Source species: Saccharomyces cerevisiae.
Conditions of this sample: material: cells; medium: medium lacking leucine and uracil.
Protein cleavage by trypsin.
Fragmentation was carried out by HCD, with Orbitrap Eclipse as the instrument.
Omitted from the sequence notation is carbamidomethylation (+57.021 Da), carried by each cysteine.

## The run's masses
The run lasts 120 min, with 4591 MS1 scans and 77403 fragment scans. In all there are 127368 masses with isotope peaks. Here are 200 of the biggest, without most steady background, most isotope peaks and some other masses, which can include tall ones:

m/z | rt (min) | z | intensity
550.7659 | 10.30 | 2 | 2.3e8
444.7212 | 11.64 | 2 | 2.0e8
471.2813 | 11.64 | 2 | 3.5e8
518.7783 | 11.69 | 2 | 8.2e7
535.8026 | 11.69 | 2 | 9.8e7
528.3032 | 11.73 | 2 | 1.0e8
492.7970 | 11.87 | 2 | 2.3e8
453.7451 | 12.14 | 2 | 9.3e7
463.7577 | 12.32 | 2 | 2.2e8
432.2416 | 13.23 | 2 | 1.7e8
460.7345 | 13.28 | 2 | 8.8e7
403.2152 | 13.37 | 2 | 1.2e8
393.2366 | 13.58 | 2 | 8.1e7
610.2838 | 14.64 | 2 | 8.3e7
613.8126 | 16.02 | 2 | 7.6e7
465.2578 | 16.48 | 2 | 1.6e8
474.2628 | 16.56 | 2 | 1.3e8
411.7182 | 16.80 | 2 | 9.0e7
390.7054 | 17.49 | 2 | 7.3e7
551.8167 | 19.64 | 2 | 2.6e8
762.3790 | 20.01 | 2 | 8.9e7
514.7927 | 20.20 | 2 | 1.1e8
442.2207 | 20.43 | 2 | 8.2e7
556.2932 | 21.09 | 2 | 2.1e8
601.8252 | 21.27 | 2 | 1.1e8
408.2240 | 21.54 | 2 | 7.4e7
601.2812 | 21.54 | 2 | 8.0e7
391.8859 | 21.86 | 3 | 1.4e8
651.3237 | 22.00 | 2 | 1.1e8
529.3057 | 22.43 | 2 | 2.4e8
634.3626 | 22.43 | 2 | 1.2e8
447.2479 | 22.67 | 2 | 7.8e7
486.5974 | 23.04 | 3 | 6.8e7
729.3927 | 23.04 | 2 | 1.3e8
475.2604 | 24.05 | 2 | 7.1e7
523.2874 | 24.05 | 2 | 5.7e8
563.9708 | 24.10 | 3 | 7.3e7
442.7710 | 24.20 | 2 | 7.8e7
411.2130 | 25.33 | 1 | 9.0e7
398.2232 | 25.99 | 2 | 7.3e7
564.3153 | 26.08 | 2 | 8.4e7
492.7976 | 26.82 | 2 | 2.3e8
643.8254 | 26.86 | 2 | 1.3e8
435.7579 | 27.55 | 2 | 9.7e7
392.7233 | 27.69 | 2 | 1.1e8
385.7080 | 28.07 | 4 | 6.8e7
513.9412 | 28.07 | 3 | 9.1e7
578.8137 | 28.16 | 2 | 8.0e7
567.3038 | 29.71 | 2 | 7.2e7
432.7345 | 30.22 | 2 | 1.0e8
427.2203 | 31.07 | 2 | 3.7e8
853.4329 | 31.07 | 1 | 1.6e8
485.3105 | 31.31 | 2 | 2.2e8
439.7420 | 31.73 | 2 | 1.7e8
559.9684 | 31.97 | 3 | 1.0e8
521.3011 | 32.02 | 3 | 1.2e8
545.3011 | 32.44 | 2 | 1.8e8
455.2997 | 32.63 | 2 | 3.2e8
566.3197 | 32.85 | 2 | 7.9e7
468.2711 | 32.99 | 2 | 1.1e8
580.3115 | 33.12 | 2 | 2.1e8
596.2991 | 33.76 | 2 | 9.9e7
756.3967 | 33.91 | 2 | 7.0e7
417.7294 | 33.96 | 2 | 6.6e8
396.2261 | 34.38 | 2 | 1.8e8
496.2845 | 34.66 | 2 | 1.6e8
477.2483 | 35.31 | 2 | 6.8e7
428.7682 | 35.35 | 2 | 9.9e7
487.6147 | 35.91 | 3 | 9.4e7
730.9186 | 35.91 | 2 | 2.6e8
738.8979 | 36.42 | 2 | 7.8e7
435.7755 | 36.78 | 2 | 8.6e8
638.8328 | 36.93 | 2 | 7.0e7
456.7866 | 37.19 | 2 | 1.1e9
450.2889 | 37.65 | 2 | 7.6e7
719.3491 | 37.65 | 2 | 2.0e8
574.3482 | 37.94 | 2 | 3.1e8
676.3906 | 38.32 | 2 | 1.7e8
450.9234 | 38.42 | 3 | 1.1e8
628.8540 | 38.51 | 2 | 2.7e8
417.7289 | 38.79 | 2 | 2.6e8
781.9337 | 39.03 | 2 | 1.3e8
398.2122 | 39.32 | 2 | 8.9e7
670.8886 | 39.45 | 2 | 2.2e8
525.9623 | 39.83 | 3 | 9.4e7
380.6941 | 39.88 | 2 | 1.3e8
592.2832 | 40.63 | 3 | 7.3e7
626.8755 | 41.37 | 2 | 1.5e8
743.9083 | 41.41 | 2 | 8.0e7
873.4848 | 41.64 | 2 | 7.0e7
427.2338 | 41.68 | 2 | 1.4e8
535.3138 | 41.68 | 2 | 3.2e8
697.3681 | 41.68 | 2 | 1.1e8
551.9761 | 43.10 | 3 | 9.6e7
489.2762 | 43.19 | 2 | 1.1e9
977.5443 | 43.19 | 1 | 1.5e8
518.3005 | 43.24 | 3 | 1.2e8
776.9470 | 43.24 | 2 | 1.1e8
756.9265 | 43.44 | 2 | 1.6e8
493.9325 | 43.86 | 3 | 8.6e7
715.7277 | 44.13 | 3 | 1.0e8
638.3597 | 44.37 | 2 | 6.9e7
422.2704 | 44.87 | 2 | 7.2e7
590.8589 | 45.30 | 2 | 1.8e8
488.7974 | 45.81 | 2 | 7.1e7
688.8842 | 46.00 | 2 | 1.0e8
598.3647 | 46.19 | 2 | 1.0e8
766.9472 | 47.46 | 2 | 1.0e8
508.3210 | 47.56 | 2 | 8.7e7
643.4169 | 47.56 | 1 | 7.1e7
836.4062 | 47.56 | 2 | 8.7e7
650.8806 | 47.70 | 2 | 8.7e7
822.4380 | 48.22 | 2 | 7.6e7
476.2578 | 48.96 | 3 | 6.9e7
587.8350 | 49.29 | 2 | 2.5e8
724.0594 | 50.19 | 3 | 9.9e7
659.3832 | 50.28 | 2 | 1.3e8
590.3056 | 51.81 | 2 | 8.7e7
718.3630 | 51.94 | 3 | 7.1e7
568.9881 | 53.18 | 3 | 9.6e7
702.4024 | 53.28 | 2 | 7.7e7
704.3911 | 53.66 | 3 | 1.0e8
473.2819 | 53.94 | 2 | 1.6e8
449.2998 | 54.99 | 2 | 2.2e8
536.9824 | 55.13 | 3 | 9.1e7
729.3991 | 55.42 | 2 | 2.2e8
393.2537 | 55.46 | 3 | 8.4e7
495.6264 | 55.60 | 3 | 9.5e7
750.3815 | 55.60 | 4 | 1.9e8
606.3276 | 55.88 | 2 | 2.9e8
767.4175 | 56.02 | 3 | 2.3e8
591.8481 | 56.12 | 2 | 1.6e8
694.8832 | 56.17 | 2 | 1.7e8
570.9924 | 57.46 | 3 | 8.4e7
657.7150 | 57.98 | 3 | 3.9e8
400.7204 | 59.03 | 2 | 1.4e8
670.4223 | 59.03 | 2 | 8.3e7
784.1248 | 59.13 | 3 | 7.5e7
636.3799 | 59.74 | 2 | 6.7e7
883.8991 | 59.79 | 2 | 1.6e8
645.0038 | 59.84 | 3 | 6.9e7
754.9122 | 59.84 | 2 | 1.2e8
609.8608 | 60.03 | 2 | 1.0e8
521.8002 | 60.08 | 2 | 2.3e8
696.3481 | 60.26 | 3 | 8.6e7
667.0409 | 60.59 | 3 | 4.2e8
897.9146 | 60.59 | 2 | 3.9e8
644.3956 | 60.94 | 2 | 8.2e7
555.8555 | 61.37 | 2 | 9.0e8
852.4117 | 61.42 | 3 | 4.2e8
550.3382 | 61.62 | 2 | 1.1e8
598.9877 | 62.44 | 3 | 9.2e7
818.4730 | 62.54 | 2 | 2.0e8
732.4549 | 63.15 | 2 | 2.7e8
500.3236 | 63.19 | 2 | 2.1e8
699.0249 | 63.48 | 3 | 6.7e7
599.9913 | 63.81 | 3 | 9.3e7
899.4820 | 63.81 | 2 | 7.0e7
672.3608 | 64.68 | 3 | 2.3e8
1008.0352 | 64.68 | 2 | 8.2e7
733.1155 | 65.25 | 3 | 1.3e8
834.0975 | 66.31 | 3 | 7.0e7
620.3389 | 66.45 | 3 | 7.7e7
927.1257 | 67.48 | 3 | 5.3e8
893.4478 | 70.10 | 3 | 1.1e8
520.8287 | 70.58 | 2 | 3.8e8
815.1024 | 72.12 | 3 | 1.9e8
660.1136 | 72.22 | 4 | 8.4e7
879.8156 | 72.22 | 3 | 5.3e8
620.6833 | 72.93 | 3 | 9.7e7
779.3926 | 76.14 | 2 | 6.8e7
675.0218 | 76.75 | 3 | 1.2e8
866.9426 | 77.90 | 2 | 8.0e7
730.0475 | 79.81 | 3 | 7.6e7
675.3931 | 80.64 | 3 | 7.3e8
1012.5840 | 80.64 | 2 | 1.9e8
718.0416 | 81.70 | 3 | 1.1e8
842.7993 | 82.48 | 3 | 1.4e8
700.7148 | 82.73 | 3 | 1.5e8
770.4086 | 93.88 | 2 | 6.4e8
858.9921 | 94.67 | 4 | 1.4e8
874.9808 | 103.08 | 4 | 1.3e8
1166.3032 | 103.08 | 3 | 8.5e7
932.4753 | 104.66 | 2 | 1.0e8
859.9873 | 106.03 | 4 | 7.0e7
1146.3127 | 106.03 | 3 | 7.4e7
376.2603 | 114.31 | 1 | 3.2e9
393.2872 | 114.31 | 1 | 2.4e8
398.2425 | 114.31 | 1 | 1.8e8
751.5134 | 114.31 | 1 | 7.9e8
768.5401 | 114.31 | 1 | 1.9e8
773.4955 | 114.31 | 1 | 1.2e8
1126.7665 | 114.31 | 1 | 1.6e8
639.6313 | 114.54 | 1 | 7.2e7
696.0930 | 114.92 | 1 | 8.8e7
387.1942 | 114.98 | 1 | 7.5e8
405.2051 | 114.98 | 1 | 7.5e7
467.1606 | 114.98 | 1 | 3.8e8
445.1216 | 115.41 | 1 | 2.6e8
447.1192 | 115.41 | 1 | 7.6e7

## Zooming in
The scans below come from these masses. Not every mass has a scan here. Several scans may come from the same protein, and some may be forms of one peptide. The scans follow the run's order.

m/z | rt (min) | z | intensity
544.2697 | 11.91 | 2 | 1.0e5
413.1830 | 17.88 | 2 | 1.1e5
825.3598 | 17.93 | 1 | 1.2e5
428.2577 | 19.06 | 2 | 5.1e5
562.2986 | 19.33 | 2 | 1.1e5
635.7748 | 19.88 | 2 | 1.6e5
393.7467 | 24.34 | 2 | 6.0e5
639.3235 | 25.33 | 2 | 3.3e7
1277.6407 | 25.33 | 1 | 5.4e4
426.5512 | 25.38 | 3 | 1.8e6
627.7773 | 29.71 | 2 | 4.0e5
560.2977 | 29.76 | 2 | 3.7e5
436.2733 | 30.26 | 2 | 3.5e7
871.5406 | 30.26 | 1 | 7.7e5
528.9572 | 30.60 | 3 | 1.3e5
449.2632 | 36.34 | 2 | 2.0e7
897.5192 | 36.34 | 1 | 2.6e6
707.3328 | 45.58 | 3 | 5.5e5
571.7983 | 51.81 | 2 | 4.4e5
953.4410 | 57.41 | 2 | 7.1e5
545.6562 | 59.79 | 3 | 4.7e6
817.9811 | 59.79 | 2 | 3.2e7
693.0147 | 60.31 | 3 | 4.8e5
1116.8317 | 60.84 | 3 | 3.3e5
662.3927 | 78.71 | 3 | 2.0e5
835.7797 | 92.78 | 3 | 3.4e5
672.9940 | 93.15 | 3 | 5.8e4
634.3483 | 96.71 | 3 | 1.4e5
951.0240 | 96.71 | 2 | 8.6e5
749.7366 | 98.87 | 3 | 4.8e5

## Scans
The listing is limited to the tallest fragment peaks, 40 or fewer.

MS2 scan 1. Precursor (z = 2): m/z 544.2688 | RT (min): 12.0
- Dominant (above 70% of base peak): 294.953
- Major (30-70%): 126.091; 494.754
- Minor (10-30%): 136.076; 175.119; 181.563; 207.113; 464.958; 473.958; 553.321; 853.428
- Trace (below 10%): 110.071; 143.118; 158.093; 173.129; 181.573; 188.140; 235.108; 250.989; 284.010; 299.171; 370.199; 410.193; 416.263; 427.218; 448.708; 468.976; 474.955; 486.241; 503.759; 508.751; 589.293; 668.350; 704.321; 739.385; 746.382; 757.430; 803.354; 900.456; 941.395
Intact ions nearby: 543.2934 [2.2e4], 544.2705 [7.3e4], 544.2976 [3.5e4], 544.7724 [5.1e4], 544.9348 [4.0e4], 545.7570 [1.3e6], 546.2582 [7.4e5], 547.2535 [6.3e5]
Fragment annotation: {"175.119": "y1", "416.263": "y3", "553.321": "y4", "668.350": "y5", "739.385": "y6", "370.199": "y6²⁺", "853.428": "y7", "427.218": "y7²⁺", "508.751": "y8²⁺", "235.108": "b2", "158.093": "y1-NH3", "207.113": "a2", "110.071": "H immonium", "136.076": "Y immonium"}
Proposed peptide: AYNADHQLR - firm, 99%
Source protein: DNA repair protein RAD51 (RAD51, P25454)

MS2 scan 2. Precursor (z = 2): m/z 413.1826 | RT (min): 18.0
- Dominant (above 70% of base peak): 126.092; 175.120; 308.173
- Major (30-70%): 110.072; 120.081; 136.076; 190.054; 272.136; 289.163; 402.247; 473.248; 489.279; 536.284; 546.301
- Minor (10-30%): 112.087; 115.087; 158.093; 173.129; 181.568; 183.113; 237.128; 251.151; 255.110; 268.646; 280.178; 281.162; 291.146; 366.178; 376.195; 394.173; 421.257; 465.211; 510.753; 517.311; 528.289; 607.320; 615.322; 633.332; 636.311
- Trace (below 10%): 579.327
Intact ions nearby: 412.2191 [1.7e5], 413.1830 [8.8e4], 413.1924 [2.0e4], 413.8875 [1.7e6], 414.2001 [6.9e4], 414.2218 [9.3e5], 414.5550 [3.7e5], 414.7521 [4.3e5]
Fragment annotation: {"175.120": "y1", "376.195": "y4", "473.248": "y5", "237.128": "y5²⁺", "636.311": "y6", "190.054": "b1", "158.093": "y1-NH3", "112.087": "R-NH3 immonium", "136.076": "Y immonium"}
Proposed peptide: (+42.01)-M(+15.99)YPGSGR - firm, 98%
Source protein: Metacaspase-1 (MCA1, Q08601)

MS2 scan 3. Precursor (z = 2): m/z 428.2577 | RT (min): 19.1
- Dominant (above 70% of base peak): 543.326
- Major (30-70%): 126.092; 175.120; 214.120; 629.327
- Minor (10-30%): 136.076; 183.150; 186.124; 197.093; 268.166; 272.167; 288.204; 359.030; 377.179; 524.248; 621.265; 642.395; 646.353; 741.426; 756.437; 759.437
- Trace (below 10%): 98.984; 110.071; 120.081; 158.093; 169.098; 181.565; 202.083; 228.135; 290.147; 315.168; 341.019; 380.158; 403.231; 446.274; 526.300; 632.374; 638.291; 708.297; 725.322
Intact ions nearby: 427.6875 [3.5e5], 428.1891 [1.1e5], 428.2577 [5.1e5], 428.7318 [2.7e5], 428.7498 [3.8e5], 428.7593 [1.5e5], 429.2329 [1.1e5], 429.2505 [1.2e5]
Fragment annotation: {"175.120": "y1", "446.274": "y3", "543.326": "y4", "272.167": "y4²⁺", "642.395": "y5", "756.437": "y6", "214.120": "b2", "158.093": "y1-NH3", "526.300": "y4-NH3", "197.093": "b2-NH3", "186.124": "a2", "268.166": "int(PK(+42.01))", "126.092": "K(ac)-NH3 immonium"}
Proposed peptide: VNVPK(+42.01)TR - firm, 99%
Source protein: Large ribosomal subunit protein eL42A (RPL42A, P0CX27)

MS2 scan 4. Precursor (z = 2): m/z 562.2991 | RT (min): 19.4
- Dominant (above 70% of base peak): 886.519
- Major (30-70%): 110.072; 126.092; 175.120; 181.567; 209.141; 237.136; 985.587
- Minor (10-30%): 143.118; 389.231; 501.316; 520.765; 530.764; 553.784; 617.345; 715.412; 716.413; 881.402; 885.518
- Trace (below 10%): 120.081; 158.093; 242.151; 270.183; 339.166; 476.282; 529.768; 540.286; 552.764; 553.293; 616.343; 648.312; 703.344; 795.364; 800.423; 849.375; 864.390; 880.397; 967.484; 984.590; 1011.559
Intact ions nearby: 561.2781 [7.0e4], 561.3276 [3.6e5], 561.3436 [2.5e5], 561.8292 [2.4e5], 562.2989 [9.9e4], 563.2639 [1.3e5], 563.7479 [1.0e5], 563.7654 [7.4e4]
Fragment annotation: {"175.120": "y1", "476.282": "y4", "967.484": "y8", "648.312": "b5", "158.093": "y1-NH3", "553.293": "precursor-H2O²⁺", "553.784": "precursor-NH3²⁺", "120.081": "F immonium"}
Proposed peptide: RFTNELSTR - tentative, 60%
Source protein: Fumarate reductase 2 (OSM1, P21375), if the peptide is right

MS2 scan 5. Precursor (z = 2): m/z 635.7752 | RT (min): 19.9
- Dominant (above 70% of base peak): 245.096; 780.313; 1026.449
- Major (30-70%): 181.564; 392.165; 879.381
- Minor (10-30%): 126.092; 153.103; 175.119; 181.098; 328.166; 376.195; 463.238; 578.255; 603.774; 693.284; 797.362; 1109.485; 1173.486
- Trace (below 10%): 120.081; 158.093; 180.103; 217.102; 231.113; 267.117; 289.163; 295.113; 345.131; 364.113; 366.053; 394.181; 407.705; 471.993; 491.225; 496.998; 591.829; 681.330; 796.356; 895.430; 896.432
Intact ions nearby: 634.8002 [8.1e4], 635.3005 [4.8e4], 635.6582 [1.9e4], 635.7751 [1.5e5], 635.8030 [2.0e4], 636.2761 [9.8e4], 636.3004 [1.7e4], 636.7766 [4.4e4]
Fragment annotation: {"175.119": "y1", "289.163": "y2", "376.195": "y3", "879.381": "y8", "1026.449": "y9", "1173.486": "y10", "245.096": "b2", "392.165": "b3", "158.093": "y1-NH3", "1109.485": "y10-CH4SO", "181.098": "b2-CH4SO", "328.166": "b3-CH4SO", "217.102": "a2", "603.774": "precursor-CH4SO²⁺", "267.117": "int(M(+15.99)F-CO)", "295.113": "int(M(+15.99)F)", "394.181": "int(M(+15.99)FV)", "120.081": "F immonium"}
Proposed peptide: PM(+15.99)FVSDSDSNR - firm, 99%
Source protein: Mannosyl phosphorylinositol ceramide synthase regulatory protein CSG2 (CSG2, P35206)

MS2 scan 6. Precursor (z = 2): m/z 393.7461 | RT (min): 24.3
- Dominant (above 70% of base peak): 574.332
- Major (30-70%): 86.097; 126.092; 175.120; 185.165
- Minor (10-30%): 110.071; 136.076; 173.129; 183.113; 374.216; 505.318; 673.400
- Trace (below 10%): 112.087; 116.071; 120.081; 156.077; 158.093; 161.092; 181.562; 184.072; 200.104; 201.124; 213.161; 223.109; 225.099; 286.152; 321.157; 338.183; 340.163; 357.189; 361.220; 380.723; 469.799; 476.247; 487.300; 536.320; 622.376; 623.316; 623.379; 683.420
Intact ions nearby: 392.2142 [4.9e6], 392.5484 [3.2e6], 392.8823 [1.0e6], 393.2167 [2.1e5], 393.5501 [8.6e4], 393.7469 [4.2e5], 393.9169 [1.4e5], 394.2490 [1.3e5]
Fragment annotation: {"175.120": "y1", "374.216": "y3", "487.300": "y4", "574.332": "y5", "673.400": "y6", "213.161": "b2", "158.093": "y1-NH3", "286.152": "y2-NH3", "357.189": "y3-NH3", "185.165": "a2", "173.129": "int(SI-CO)", "183.113": "int(SI-H2O)", "200.104": "int(AQ)", "201.124": "int(SI)", "86.097": "L/I immonium", "112.087": "R-NH3 immonium"}
Proposed peptide: LVSIAQR - firm, 99%
Source protein: DNA repair protein RAD51 (RAD51, P25454)

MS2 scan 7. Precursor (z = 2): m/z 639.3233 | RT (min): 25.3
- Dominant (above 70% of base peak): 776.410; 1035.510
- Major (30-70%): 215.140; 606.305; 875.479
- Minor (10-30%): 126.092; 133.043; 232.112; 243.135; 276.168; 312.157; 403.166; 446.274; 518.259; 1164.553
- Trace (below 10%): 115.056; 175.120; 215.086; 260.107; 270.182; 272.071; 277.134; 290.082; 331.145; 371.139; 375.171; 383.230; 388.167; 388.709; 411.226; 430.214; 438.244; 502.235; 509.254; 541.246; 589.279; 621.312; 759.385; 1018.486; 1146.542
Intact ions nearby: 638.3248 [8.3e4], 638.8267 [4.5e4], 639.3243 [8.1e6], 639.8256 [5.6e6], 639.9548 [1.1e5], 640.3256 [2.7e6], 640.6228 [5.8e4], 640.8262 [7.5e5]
Fragment annotation: {"175.120": "y1", "276.168": "y2", "446.274": "y3", "606.305": "y4", "776.410": "y5", "388.709": "y5²⁺", "875.479": "y6", "438.244": "y6²⁺", "1035.510": "y7", "518.259": "y7²⁺", "1164.553": "y8", "243.135": "b2", "403.166": "b3", "502.235": "b4", "589.279": "y4-NH3", "759.385": "y5-NH3", "1018.486": "y7-NH3", "509.254": "y7-H2O²⁺", "1146.542": "y8-H2O", "215.140": "a2", "375.171": "a3", "232.112": "int(CV-CO)", "260.107": "int(CV)", "270.182": "int(VK(+42.01))", "272.071": "int(EC-H2O)", "290.082": "int(EC)", "331.145": "int(K(+42.01)C)", "430.214": "int(CVK(+42.01))", "126.092": "K(ac)-NH3 immonium", "133.043": "C(cam) immonium"}
Proposed peptide: LECVK(+42.01)CK(+42.01)TR - good, 90%
Source protein: Large ribosomal subunit protein eL42A (RPL42A, P0CX27)

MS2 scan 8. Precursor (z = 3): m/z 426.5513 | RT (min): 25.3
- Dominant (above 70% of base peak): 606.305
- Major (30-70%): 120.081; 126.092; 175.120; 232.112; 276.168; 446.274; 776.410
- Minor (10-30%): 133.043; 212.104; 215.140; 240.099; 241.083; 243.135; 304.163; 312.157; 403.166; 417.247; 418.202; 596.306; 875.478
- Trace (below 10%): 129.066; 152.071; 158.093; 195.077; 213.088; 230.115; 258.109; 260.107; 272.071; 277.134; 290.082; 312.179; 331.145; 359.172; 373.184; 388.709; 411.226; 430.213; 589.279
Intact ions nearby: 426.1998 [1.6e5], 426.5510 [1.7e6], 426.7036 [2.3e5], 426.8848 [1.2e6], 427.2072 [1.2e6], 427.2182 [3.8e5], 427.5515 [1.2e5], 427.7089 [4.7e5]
Same neutral mass as scan 7, in a different charge state and at about the same time. Recurring here: scan 7's b3, y1, y2, y3, y4, y5, y5²⁺ and y6.
Fragment annotation: {"175.120": "y1", "276.168": "y2", "446.274": "y3", "606.305": "y4", "776.410": "y5", "388.709": "y5²⁺", "875.478": "y6", "243.135": "b2", "403.166": "b3", "158.093": "y1-NH3", "589.279": "y4-NH3", "215.140": "a2", "232.112": "int(CV-CO)", "260.107": "int(CV)", "272.071": "int(EC-H2O)", "290.082": "int(EC)", "331.145": "int(K(+42.01)C)", "430.213": "int(CVK(+42.01))", "126.092": "K(ac)-NH3 immonium", "133.043": "C(cam) immonium"}
Proposed peptide: LECVK(+42.01)CK(+42.01)TR - good, 90%
Source protein: Large ribosomal subunit protein eL42A (RPL42A, P0CX27)

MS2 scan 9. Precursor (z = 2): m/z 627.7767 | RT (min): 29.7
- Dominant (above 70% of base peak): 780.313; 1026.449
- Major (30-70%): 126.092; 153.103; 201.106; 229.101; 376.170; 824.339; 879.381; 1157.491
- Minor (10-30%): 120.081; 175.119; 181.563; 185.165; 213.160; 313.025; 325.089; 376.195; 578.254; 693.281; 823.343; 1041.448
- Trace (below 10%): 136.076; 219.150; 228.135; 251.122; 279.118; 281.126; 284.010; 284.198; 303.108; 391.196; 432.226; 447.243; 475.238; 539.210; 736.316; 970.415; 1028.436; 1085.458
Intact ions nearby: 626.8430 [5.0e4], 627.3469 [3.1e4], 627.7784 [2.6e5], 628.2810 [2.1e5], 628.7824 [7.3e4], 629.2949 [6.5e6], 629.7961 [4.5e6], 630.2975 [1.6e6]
Relative to scan 5, this peptide measures about 16.00 Da lighter. Shared peaks include scan 5's y1, y3, y8 and y9. Moved by the same mass: scan 5's b2 to 229.101, b3 to 376.170, y10 to 1157.491.
Fragment annotation: {"175.119": "y1", "376.195": "y3", "578.254": "y5", "693.281": "y6", "780.313": "y7", "879.381": "y8", "1026.449": "y9", "1157.491": "y10", "229.101": "b2", "376.170": "b3", "475.238": "b4", "201.106": "a2", "447.243": "a4", "251.122": "int(MF-CO)", "279.118": "int(MF)", "120.081": "F immonium"}
Proposed peptide: PMFVSDSDSNR - firm, 99%
Source protein: Mannosyl phosphorylinositol ceramide synthase regulatory protein CSG2 (CSG2, P35206)

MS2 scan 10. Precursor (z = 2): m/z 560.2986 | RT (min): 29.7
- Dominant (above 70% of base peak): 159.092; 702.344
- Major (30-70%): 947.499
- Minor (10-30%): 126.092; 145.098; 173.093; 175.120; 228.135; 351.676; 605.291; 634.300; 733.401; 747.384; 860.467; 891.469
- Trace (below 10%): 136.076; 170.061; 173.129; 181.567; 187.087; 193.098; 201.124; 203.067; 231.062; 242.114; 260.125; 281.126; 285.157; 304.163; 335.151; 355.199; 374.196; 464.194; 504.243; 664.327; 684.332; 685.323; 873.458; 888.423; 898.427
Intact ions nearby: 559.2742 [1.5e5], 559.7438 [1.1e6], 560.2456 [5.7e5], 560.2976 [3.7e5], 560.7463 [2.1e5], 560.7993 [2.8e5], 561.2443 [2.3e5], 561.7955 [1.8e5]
Fragment annotation: {"175.120": "y1", "335.151": "y2", "464.194": "y3", "634.300": "y4", "747.384": "y5", "374.196": "y5²⁺", "860.467": "y6", "947.499": "y7", "173.093": "b2", "260.125": "b3", "242.114": "b3-H2O", "355.199": "b4-H2O", "145.098": "a2", "126.092": "K(ac)-NH3 immonium"}
Proposed peptide: TASLIK(+42.01)ECR - firm, 99%
Source protein: BTB/POZ domain-containing protein YLR108C (YLR108C, Q12259)
Likely interfering peptide: DDWPTAEER/2 at m/z 559.74, with b2 231.062, y2 304.163, y4 504.243, y5 605.291, y6 702.344, y7 888.423

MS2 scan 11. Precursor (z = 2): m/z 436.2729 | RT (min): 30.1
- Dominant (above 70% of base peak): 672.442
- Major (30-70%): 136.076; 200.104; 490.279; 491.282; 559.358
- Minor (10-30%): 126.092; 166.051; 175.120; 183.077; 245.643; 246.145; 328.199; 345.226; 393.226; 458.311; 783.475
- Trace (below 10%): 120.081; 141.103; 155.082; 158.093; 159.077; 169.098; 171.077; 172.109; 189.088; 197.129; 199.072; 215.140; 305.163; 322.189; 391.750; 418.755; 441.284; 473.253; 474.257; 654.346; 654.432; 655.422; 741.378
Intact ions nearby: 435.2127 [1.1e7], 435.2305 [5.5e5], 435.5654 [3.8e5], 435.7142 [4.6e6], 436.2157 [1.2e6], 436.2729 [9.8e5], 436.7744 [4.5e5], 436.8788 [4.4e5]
Fragment annotation: {"175.120": "y1", "345.226": "y2", "458.311": "y3", "559.358": "y4", "672.442": "y5", "200.104": "b2", "158.093": "y1-NH3", "328.199": "y2-NH3", "441.284": "y3-NH3", "654.432": "y5-H2O", "655.422": "y5-NH3", "783.475": "y6-NH3", "391.750": "y6-H2O²⁺", "183.077": "b2-NH3", "172.109": "a2", "197.129": "int(LT-H2O)", "215.140": "int(LT)", "126.092": "K(ac)-NH3 immonium"}
Proposed peptide: AQLTLK(+42.01)R - firm, 99%
Source protein: Large ribosomal subunit protein eL42A (RPL42A, P0CX27)

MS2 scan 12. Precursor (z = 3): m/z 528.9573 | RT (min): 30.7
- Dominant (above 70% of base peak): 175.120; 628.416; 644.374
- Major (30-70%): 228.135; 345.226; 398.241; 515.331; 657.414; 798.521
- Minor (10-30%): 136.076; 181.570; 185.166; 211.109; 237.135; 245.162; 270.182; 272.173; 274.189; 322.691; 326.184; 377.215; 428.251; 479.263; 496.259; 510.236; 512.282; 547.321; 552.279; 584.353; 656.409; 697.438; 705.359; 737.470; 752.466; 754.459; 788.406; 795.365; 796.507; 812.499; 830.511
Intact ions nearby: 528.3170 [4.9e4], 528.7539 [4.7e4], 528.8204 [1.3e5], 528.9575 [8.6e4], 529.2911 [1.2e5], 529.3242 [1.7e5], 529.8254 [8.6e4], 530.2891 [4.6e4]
Fragment annotation: {"175.120": "y1", "377.215": "y3", "547.321": "y5", "644.374": "y6", "322.691": "y6²⁺", "237.135": "b2", "479.263": "int(PPNK(+42.01))", "705.359": "int(PEPPNK(+42.01))"}
Proposed peptide: VHPEPPNK(+42.01)PGITTR - good, 85%
Source protein: UBX domain-containing protein 5 (UBX5, Q06682)

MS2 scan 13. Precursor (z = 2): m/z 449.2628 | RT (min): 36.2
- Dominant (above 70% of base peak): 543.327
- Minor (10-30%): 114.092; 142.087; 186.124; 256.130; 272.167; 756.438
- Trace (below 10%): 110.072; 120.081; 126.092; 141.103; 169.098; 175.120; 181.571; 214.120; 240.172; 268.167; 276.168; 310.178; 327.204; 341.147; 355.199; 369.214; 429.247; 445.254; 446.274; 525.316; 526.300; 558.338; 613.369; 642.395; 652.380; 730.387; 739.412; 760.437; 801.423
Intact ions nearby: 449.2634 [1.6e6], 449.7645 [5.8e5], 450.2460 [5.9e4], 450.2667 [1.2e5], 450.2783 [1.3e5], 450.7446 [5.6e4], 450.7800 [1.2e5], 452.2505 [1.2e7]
Relative to scan 3, the neutral mass is about 42.01 Da heavier. Recurring here: that scan's y1, y3, y4, y4²⁺, y5 and y6. Shifted by that mass: scan 3's b2 to 256.130.
Fragment annotation: {"175.120": "y1", "276.168": "y2", "446.274": "y3", "543.327": "y4", "272.167": "y4²⁺", "642.395": "y5", "756.438": "y6", "142.087": "b1", "256.130": "b2", "355.199": "b3", "429.247": "y3-NH3", "525.316": "y4-H2O", "526.300": "y4-NH3", "739.412": "y6-NH3", "114.092": "a1", "327.204": "a3", "186.124": "int(NV-CO)", "214.120": "int(NV)", "240.172": "int(PK(+42.01)-CO)", "268.167": "int(PK(+42.01))", "369.214": "int(PK(+42.01)T)", "126.092": "K(ac)-NH3 immonium"}
Proposed peptide: (+42.01)-VNVPK(+42.01)TR - firm, 99%
Source protein: Large ribosomal subunit protein eL42A (RPL42A, P0CX27)

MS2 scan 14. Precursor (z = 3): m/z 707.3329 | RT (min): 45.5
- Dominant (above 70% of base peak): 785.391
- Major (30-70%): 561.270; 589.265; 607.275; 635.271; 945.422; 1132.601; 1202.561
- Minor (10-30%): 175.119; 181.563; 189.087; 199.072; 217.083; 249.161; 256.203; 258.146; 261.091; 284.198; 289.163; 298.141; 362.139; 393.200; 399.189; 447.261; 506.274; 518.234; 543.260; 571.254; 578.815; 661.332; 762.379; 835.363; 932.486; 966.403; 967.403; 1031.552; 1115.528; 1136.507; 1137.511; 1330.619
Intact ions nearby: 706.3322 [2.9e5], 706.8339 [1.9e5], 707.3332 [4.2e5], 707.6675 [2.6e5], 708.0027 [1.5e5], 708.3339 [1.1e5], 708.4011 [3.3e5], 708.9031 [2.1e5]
Fragment annotation: {"175.119": "y1", "289.163": "y2", "518.234": "y4", "785.391": "y6", "393.200": "y6²⁺", "945.422": "y7", "1115.528": "y8", "1202.561": "y9", "1330.619": "y10", "217.083": "b2", "199.072": "b2-H2O", "298.141": "b3-H2O", "399.189": "b4-H2O", "189.087": "a2", "362.139": "int(TME)"}
Proposed peptide: DTVTMEIQSK(+42.01)CPK(+42.01)NDNR - good, 90%
Source protein: Fumarate reductase 2 (OSM1, P21375)

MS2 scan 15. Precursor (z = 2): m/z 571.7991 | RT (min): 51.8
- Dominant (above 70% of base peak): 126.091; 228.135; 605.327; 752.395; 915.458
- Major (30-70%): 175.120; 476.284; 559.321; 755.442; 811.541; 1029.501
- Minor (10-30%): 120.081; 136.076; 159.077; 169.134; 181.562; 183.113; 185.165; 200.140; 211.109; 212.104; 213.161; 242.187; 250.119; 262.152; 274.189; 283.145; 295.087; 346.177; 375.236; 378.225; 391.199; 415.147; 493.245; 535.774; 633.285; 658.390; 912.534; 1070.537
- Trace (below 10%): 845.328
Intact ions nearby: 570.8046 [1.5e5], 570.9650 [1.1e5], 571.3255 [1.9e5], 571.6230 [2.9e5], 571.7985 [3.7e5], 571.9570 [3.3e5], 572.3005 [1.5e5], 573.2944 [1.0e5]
Fragment annotation: {"175.120": "y1", "262.152": "y2", "375.236": "y3", "476.284": "y4", "605.327": "y5", "752.395": "y6", "915.458": "y7", "1029.501": "y8", "228.135": "b2", "391.199": "b3", "211.109": "b2-NH3", "200.140": "a2", "120.081": "F immonium", "136.076": "Y immonium"}
Proposed peptide: LNYFETISR - firm, 99%
Source protein: BTB/POZ domain-containing protein YLR108C (YLR108C, Q12259)

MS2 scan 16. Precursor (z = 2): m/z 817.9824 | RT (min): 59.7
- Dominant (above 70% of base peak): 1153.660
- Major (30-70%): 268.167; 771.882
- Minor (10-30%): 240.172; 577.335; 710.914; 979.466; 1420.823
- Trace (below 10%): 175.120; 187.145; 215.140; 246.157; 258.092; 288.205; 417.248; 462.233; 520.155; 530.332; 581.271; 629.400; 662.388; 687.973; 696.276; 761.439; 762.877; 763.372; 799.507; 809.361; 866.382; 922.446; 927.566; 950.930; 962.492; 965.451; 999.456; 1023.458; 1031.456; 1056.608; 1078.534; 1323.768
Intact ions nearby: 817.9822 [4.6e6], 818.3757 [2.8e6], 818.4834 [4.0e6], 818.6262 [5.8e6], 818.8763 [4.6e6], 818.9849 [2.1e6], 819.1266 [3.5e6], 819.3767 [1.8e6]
Fragment annotation: {"175.120": "y1", "288.205": "y2", "417.248": "y3", "530.332": "y4", "629.400": "y5", "799.507": "y6", "927.566": "y7", "1056.608": "y8", "1153.660": "y9", "577.335": "y9²⁺", "1323.768": "y10", "662.388": "y10²⁺", "1420.823": "y11", "710.914": "y11²⁺", "761.439": "y12²⁺", "215.140": "b2", "187.145": "a2", "240.172": "int(PK(+42.01)-CO)", "268.167": "int(PK(+42.01))"}
Proposed peptide: ITPK(+42.01)PEQK(+42.01)VLEIR - good, 90%
Source protein: ATP-dependent molecular chaperone HSP82 (HSP82, P02829)

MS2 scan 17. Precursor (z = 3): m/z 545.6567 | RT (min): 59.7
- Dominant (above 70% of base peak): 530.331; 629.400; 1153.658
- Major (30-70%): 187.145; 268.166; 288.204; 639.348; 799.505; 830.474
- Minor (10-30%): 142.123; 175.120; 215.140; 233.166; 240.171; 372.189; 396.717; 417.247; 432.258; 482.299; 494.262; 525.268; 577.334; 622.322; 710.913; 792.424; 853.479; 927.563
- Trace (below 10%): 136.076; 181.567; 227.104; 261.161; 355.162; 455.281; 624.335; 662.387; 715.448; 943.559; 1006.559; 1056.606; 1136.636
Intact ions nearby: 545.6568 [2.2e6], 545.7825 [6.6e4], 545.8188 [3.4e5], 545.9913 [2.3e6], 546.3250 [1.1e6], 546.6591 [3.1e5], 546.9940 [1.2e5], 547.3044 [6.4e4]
The same neutral mass as scan 16, in a different charge state and at about the same time. Recurring here: that scan's y5, y6, y7, y8, y9, y9²⁺, y10²⁺ and y11²⁺.
Fragment annotation: {"175.120": "y1", "288.204": "y2", "417.247": "y3", "530.331": "y4", "629.400": "y5", "799.505": "y6", "927.563": "y7", "1056.606": "y8", "1153.658": "y9", "577.334": "y9²⁺", "662.387": "y10²⁺", "710.913": "y11²⁺", "215.140": "b2", "482.299": "b4", "1006.559": "b8", "455.281": "y7-H2O²⁺", "1136.636": "y9-NH3", "187.145": "a2", "227.104": "int(PE)", "240.171": "int(PK(+42.01)-CO)", "268.166": "int(PK(+42.01))", "355.162": "int(PEQ)", "494.262": "int(PK(+42.01)PE)", "525.268": "int(K(+42.01)PEQ)", "622.322": "int(PK(+42.01)PEQ)", "624.335": "int(PEQK(+42.01)V)", "792.424": "int(PK(+42.01)PEQK(+42.01))"}
Proposed peptide: ITPK(+42.01)PEQK(+42.01)VLEIR - good, 90%
Source protein: ATP-dependent molecular chaperone HSP82 (HSP82, P02829)

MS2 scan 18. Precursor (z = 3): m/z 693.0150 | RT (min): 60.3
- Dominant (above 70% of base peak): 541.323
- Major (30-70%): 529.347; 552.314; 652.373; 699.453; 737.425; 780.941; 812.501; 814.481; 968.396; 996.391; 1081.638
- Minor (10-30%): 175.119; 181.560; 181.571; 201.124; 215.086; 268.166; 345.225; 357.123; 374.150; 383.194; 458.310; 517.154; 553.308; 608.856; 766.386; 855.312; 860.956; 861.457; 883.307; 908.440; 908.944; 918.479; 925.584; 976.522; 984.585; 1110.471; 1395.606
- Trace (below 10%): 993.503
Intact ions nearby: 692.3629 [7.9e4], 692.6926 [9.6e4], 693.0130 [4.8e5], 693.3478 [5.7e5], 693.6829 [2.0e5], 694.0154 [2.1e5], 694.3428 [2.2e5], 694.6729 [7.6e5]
Fragment annotation: {"175.119": "y1", "766.386": "y8", "976.522": "y10", "861.457": "y9-H2O"}
Proposed peptide: HEVLTETSGFPISYGGIGGR - tentative, 60%
Source protein: UBX domain-containing protein 5 (UBX5, Q06682), if the peptide is right

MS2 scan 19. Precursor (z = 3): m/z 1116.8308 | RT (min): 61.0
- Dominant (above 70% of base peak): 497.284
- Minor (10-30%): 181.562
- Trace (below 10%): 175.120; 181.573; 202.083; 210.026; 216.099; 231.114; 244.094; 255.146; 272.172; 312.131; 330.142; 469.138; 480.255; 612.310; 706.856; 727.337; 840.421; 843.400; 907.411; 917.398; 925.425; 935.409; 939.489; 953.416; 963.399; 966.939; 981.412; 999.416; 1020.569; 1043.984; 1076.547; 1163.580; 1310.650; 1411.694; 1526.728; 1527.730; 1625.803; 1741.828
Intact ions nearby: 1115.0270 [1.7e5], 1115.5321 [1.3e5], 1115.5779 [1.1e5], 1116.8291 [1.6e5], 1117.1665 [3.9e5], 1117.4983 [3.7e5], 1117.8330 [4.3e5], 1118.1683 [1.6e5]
Fragment annotation: {"175.120": "y1", "272.172": "y2", "497.284": "y4", "612.310": "y5", "727.337": "y6", "840.421": "y7", "939.489": "y8", "1076.547": "y9", "1163.580": "y10", "1310.650": "y11", "1411.694": "y12", "1526.728": "y13", "1625.803": "y14", "202.083": "b2", "330.142": "b3", "255.146": "y2-NH3", "480.255": "y4-NH3", "312.131": "b3-H2O", "216.099": "int(SQ)", "244.094": "int(NE)", "1527.730": "y13 iso1"}
Proposed peptide: NSQFDNNNSGSVTNEDVDTFSHVLDDPQPR - firm, 99%
Source protein: Mannosyl phosphorylinositol ceramide synthase regulatory protein CSG2 (CSG2, P35206)

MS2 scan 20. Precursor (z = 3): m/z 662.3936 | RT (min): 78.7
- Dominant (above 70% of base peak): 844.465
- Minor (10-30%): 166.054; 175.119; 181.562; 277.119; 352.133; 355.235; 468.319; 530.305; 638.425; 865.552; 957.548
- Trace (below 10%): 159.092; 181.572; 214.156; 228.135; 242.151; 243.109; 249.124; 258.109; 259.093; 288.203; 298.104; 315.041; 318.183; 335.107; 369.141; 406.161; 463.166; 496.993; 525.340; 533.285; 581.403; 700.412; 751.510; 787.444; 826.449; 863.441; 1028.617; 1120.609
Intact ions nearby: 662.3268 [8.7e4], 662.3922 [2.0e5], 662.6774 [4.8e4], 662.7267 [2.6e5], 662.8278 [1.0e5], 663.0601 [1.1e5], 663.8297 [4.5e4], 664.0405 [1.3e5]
Fragment annotation: {"175.119": "y1", "288.203": "y2", "530.305": "y4", "700.412": "y5", "787.444": "y6", "844.465": "y7", "957.548": "y8", "1120.609": "y9", "242.151": "b2", "355.235": "b3", "468.319": "b4", "581.403": "b5", "638.425": "b6", "751.510": "b7", "865.552": "b8", "1028.617": "b9", "826.449": "y7-H2O", "214.156": "a2", "228.135": "int(IN)", "243.109": "int(NQ)"}
Proposed peptide: K(+42.01)ALIIGINYIGSK(+42.01)NQLR - good, 90%
Source protein: Metacaspase-1 (MCA1, Q08601)

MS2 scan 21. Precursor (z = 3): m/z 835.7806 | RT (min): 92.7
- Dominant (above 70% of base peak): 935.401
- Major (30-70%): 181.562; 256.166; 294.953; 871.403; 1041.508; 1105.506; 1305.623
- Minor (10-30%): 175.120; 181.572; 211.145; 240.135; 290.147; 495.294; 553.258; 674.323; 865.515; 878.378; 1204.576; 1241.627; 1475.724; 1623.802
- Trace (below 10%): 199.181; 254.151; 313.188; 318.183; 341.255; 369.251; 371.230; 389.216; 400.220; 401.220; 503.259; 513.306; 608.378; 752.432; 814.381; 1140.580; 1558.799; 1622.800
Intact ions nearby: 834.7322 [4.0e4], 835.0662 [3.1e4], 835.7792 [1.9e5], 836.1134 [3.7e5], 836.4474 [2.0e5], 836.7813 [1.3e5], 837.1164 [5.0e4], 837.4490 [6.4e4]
Fragment annotation: {"175.120": "y1", "290.147": "y2", "389.216": "y3", "503.259": "y4", "674.323": "y6", "878.378": "y8", "935.401": "y9", "1105.506": "y10", "553.258": "y10²⁺", "1204.576": "y11", "1305.623": "y12", "1475.724": "y13", "1622.800": "y14", "256.166": "b3", "369.251": "b4", "513.306": "b6", "814.381": "y8-CH4SO", "871.403": "y9-CH4SO", "1041.508": "y10-CH4SO", "1140.580": "y11-CH4SO", "1241.627": "y12-CH4SO", "1558.799": "y14-CH4SO", "495.294": "b6-H2O", "608.378": "b7-H2O", "752.432": "b9-H2O", "865.515": "b10-H2O", "341.255": "a4", "318.183": "int(FK(+42.01))", "371.230": "int(K(+42.01)TV)", "1623.802": "y14 iso1"}
Proposed peptide: AALIGSLGSIFK(+42.01)TVK(+42.01)GGM(+15.99)GNNVDR - good, 90%
Source protein: Metacaspase-1 (MCA1, Q08601)

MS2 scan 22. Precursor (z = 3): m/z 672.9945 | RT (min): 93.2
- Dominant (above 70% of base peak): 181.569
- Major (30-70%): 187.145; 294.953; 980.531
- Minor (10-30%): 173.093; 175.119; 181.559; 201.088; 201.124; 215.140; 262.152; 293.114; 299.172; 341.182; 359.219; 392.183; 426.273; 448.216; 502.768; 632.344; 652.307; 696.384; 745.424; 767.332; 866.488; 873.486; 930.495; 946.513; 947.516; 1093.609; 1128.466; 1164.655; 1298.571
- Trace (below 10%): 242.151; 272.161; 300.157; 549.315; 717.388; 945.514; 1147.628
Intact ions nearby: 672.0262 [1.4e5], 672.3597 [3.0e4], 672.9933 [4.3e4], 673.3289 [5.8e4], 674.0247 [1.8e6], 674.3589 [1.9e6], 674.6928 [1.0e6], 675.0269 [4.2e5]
Fragment annotation: {"175.119": "y1", "262.152": "y2", "448.216": "y4", "652.307": "y6", "767.332": "y7", "1128.466": "y10", "1298.571": "y11", "215.140": "b2", "187.145": "a2", "392.183": "int(YEV)"}
Proposed peptide: TIYEVIK(+42.01)TEMDGFADSR - firm, 98%
Source protein: UBX domain-containing protein 5 (UBX5, Q06682)

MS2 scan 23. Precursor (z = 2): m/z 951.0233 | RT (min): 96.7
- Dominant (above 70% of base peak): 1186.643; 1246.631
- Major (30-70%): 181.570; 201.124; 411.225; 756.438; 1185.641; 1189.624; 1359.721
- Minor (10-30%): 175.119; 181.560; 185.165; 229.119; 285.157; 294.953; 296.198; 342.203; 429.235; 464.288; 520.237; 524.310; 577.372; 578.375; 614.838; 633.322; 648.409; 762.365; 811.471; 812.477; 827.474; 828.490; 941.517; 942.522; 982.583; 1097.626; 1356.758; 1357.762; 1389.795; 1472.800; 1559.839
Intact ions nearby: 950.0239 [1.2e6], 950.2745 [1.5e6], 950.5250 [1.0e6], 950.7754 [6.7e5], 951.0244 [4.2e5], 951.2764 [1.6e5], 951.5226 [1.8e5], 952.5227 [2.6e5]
Fragment annotation: {"175.119": "y1", "520.237": "y4", "633.322": "y5", "762.365": "y6", "1246.631": "y11", "1359.721": "y12", "1472.800": "y13", "1559.839": "y14", "229.119": "b2", "342.203": "b3", "429.235": "b4", "411.225": "b4-H2O", "524.310": "b5-H2O", "201.124": "a2"}
Proposed peptide: DILSLLGGSK(+42.01)LELSEER - firm, 99%
Source protein: BTB/POZ domain-containing protein YLR108C (YLR108C, Q12259)

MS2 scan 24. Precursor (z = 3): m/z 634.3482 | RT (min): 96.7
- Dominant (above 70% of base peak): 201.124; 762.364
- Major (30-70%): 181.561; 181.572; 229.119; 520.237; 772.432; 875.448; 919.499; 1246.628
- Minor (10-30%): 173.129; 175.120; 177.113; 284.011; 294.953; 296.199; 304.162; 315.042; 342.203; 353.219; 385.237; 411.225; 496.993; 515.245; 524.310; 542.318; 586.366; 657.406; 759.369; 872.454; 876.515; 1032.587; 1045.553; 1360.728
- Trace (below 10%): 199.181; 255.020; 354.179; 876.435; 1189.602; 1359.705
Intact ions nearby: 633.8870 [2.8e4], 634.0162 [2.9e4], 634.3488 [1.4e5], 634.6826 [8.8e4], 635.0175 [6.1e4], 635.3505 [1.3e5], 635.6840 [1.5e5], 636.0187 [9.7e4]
The same neutral mass as scan 23, at another charge and at about the same time. The peaks in common include that scan's b2, b3, y1, y4, y6, y11 and y12.
Fragment annotation: {"175.120": "y1", "304.162": "y2", "520.237": "y4", "762.364": "y6", "875.448": "y7", "1045.553": "y8", "1189.602": "y10", "1246.628": "y11", "1359.705": "y12", "229.119": "b2", "342.203": "b3", "542.318": "b5", "411.225": "b4-H2O", "524.310": "b5-H2O", "201.124": "a2"}
Proposed peptide: DILSLLGGSK(+42.01)LELSEER - firm, 99%
Source protein: BTB/POZ domain-containing protein YLR108C (YLR108C, Q12259)

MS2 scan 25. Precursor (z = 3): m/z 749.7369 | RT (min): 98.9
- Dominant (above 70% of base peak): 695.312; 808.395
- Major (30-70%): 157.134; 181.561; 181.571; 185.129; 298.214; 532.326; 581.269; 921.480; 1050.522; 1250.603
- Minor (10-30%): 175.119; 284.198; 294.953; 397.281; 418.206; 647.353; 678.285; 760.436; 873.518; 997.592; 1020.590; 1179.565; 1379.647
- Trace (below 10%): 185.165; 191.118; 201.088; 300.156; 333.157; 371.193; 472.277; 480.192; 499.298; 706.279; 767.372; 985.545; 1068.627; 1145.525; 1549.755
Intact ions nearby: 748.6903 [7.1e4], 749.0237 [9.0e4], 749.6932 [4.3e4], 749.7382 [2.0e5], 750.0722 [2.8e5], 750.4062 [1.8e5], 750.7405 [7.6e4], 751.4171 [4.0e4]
Fragment annotation: {"175.119": "y1", "418.206": "y3", "581.269": "y4", "695.312": "y5", "808.395": "y6", "921.480": "y7", "1050.522": "y8", "1179.565": "y9", "1250.603": "y10", "1379.647": "y11", "1549.755": "y12", "185.129": "b2", "298.214": "b3", "397.281": "b4", "997.592": "b9", "499.298": "b9²⁺", "1068.627": "b10", "678.285": "y5-NH3", "157.134": "a2", "201.088": "int(EA)", "284.198": "int(LK(+42.01))", "300.156": "int(K(+42.01)E)", "371.193": "int(K(+42.01)EA)", "472.277": "int(STLK(+42.01))"}
Proposed peptide: AILVSTLK(+42.01)EAEELLNYQDR - firm, 99%
Source protein: D-serine dehydratase (DSD1, P53095)
Likely interfering peptide: AFNM(+15.99)FILDPIFR/2 at m/z 750.39, with b3 333.157, b4 480.192, y4 532.326, y5 647.353, y6 760.436, y7 873.518, y8 1020.590

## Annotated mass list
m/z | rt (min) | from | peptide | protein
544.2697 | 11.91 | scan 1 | AYNADHQLR | RAD51
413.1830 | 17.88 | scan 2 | (+42.01)-M(+15.99)YPGSGR | MCA1
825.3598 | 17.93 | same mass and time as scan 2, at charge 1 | (+42.01)-M(+15.99)YPGSGR | MCA1
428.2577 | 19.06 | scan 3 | VNVPK(+42.01)TR | RPL42A
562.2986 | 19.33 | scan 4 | RFTNELSTR (uncertain) | OSM1, if the peptide is right
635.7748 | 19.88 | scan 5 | PM(+15.99)FVSDSDSNR | CSG2
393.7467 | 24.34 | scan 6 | LVSIAQR | RAD51
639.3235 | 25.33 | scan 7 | LECVK(+42.01)CK(+42.01)TR | RPL42A
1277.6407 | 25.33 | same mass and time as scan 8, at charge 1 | LECVK(+42.01)CK(+42.01)TR | RPL42A
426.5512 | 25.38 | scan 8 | LECVK(+42.01)CK(+42.01)TR | RPL42A
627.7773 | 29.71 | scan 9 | PMFVSDSDSNR | CSG2
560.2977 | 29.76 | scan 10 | TASLIK(+42.01)ECR | YLR108C
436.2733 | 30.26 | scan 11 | AQLTLK(+42.01)R | RPL42A
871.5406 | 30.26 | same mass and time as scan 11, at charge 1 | AQLTLK(+42.01)R | RPL42A
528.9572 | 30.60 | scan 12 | VHPEPPNK(+42.01)PGITTR | UBX5
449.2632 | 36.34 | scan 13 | (+42.01)-VNVPK(+42.01)TR | RPL42A
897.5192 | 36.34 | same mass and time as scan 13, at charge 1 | (+42.01)-VNVPK(+42.01)TR | RPL42A
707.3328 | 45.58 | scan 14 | DTVTMEIQSK(+42.01)CPK(+42.01)NDNR | OSM1
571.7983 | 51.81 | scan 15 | LNYFETISR | YLR108C
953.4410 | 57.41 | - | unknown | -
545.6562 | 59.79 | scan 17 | ITPK(+42.01)PEQK(+42.01)VLEIR | HSP82
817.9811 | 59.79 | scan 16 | ITPK(+42.01)PEQK(+42.01)VLEIR | HSP82
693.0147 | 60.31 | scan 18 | HEVLTETSGFPISYGGIGGR (uncertain) | UBX5, if the peptide is right
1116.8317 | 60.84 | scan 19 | NSQFDNNNSGSVTNEDVDTFSHVLDDPQPR | CSG2
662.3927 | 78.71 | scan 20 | K(+42.01)ALIIGINYIGSK(+42.01)NQLR | MCA1
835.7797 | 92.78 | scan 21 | AALIGSLGSIFK(+42.01)TVK(+42.01)GGM(+15.99)GNNVDR | MCA1
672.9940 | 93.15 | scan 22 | TIYEVIK(+42.01)TEMDGFADSR | UBX5
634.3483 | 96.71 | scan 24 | DILSLLGGSK(+42.01)LELSEER | YLR108C
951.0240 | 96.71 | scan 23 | DILSLLGGSK(+42.01)LELSEER | YLR108C
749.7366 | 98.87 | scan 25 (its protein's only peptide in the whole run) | AILVSTLK(+42.01)EAEELLNYQDR | DSD1 (rests on one peptide)

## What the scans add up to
- Scans 1 and 6: 2 peptides of DNA repair protein RAD51 (RAD51, P25454). These scans cover residues 229-235 and 252-260 of its 400 residues.
- Scans 2, 20 and 21: 3 peptides of Metacaspase-1 (MCA1, Q08601). These scans cover residues 1-7, 137-153 and 320-343 of its 432 residues.
- Scans 3, 7, 8, 11 and 13: 3 peptides of Large ribosomal subunit protein eL42A (RPL42A, P0CX27). These scans cover residues 2-8 and 72-87 of its 106 residues.
- Scans 5, 9 and 19: 2 peptides of Mannosyl phosphorylinositol ceramide synthase regulatory protein CSG2 (CSG2, P35206). These scans cover residues 80-120 of its 410 residues.
- Scans 10, 15, 23 and 24: 3 peptides of BTB/POZ domain-containing protein YLR108C (YLR108C, Q12259). These scans cover residues 142-150 and 185-210 of its 485 residues.
- Scans 12 and 22: 2 peptides of UBX domain-containing protein 5 (UBX5, Q06682). These scans cover residues 408-421 and 445-461 of its 500 residues. Scan 18 may belong here too.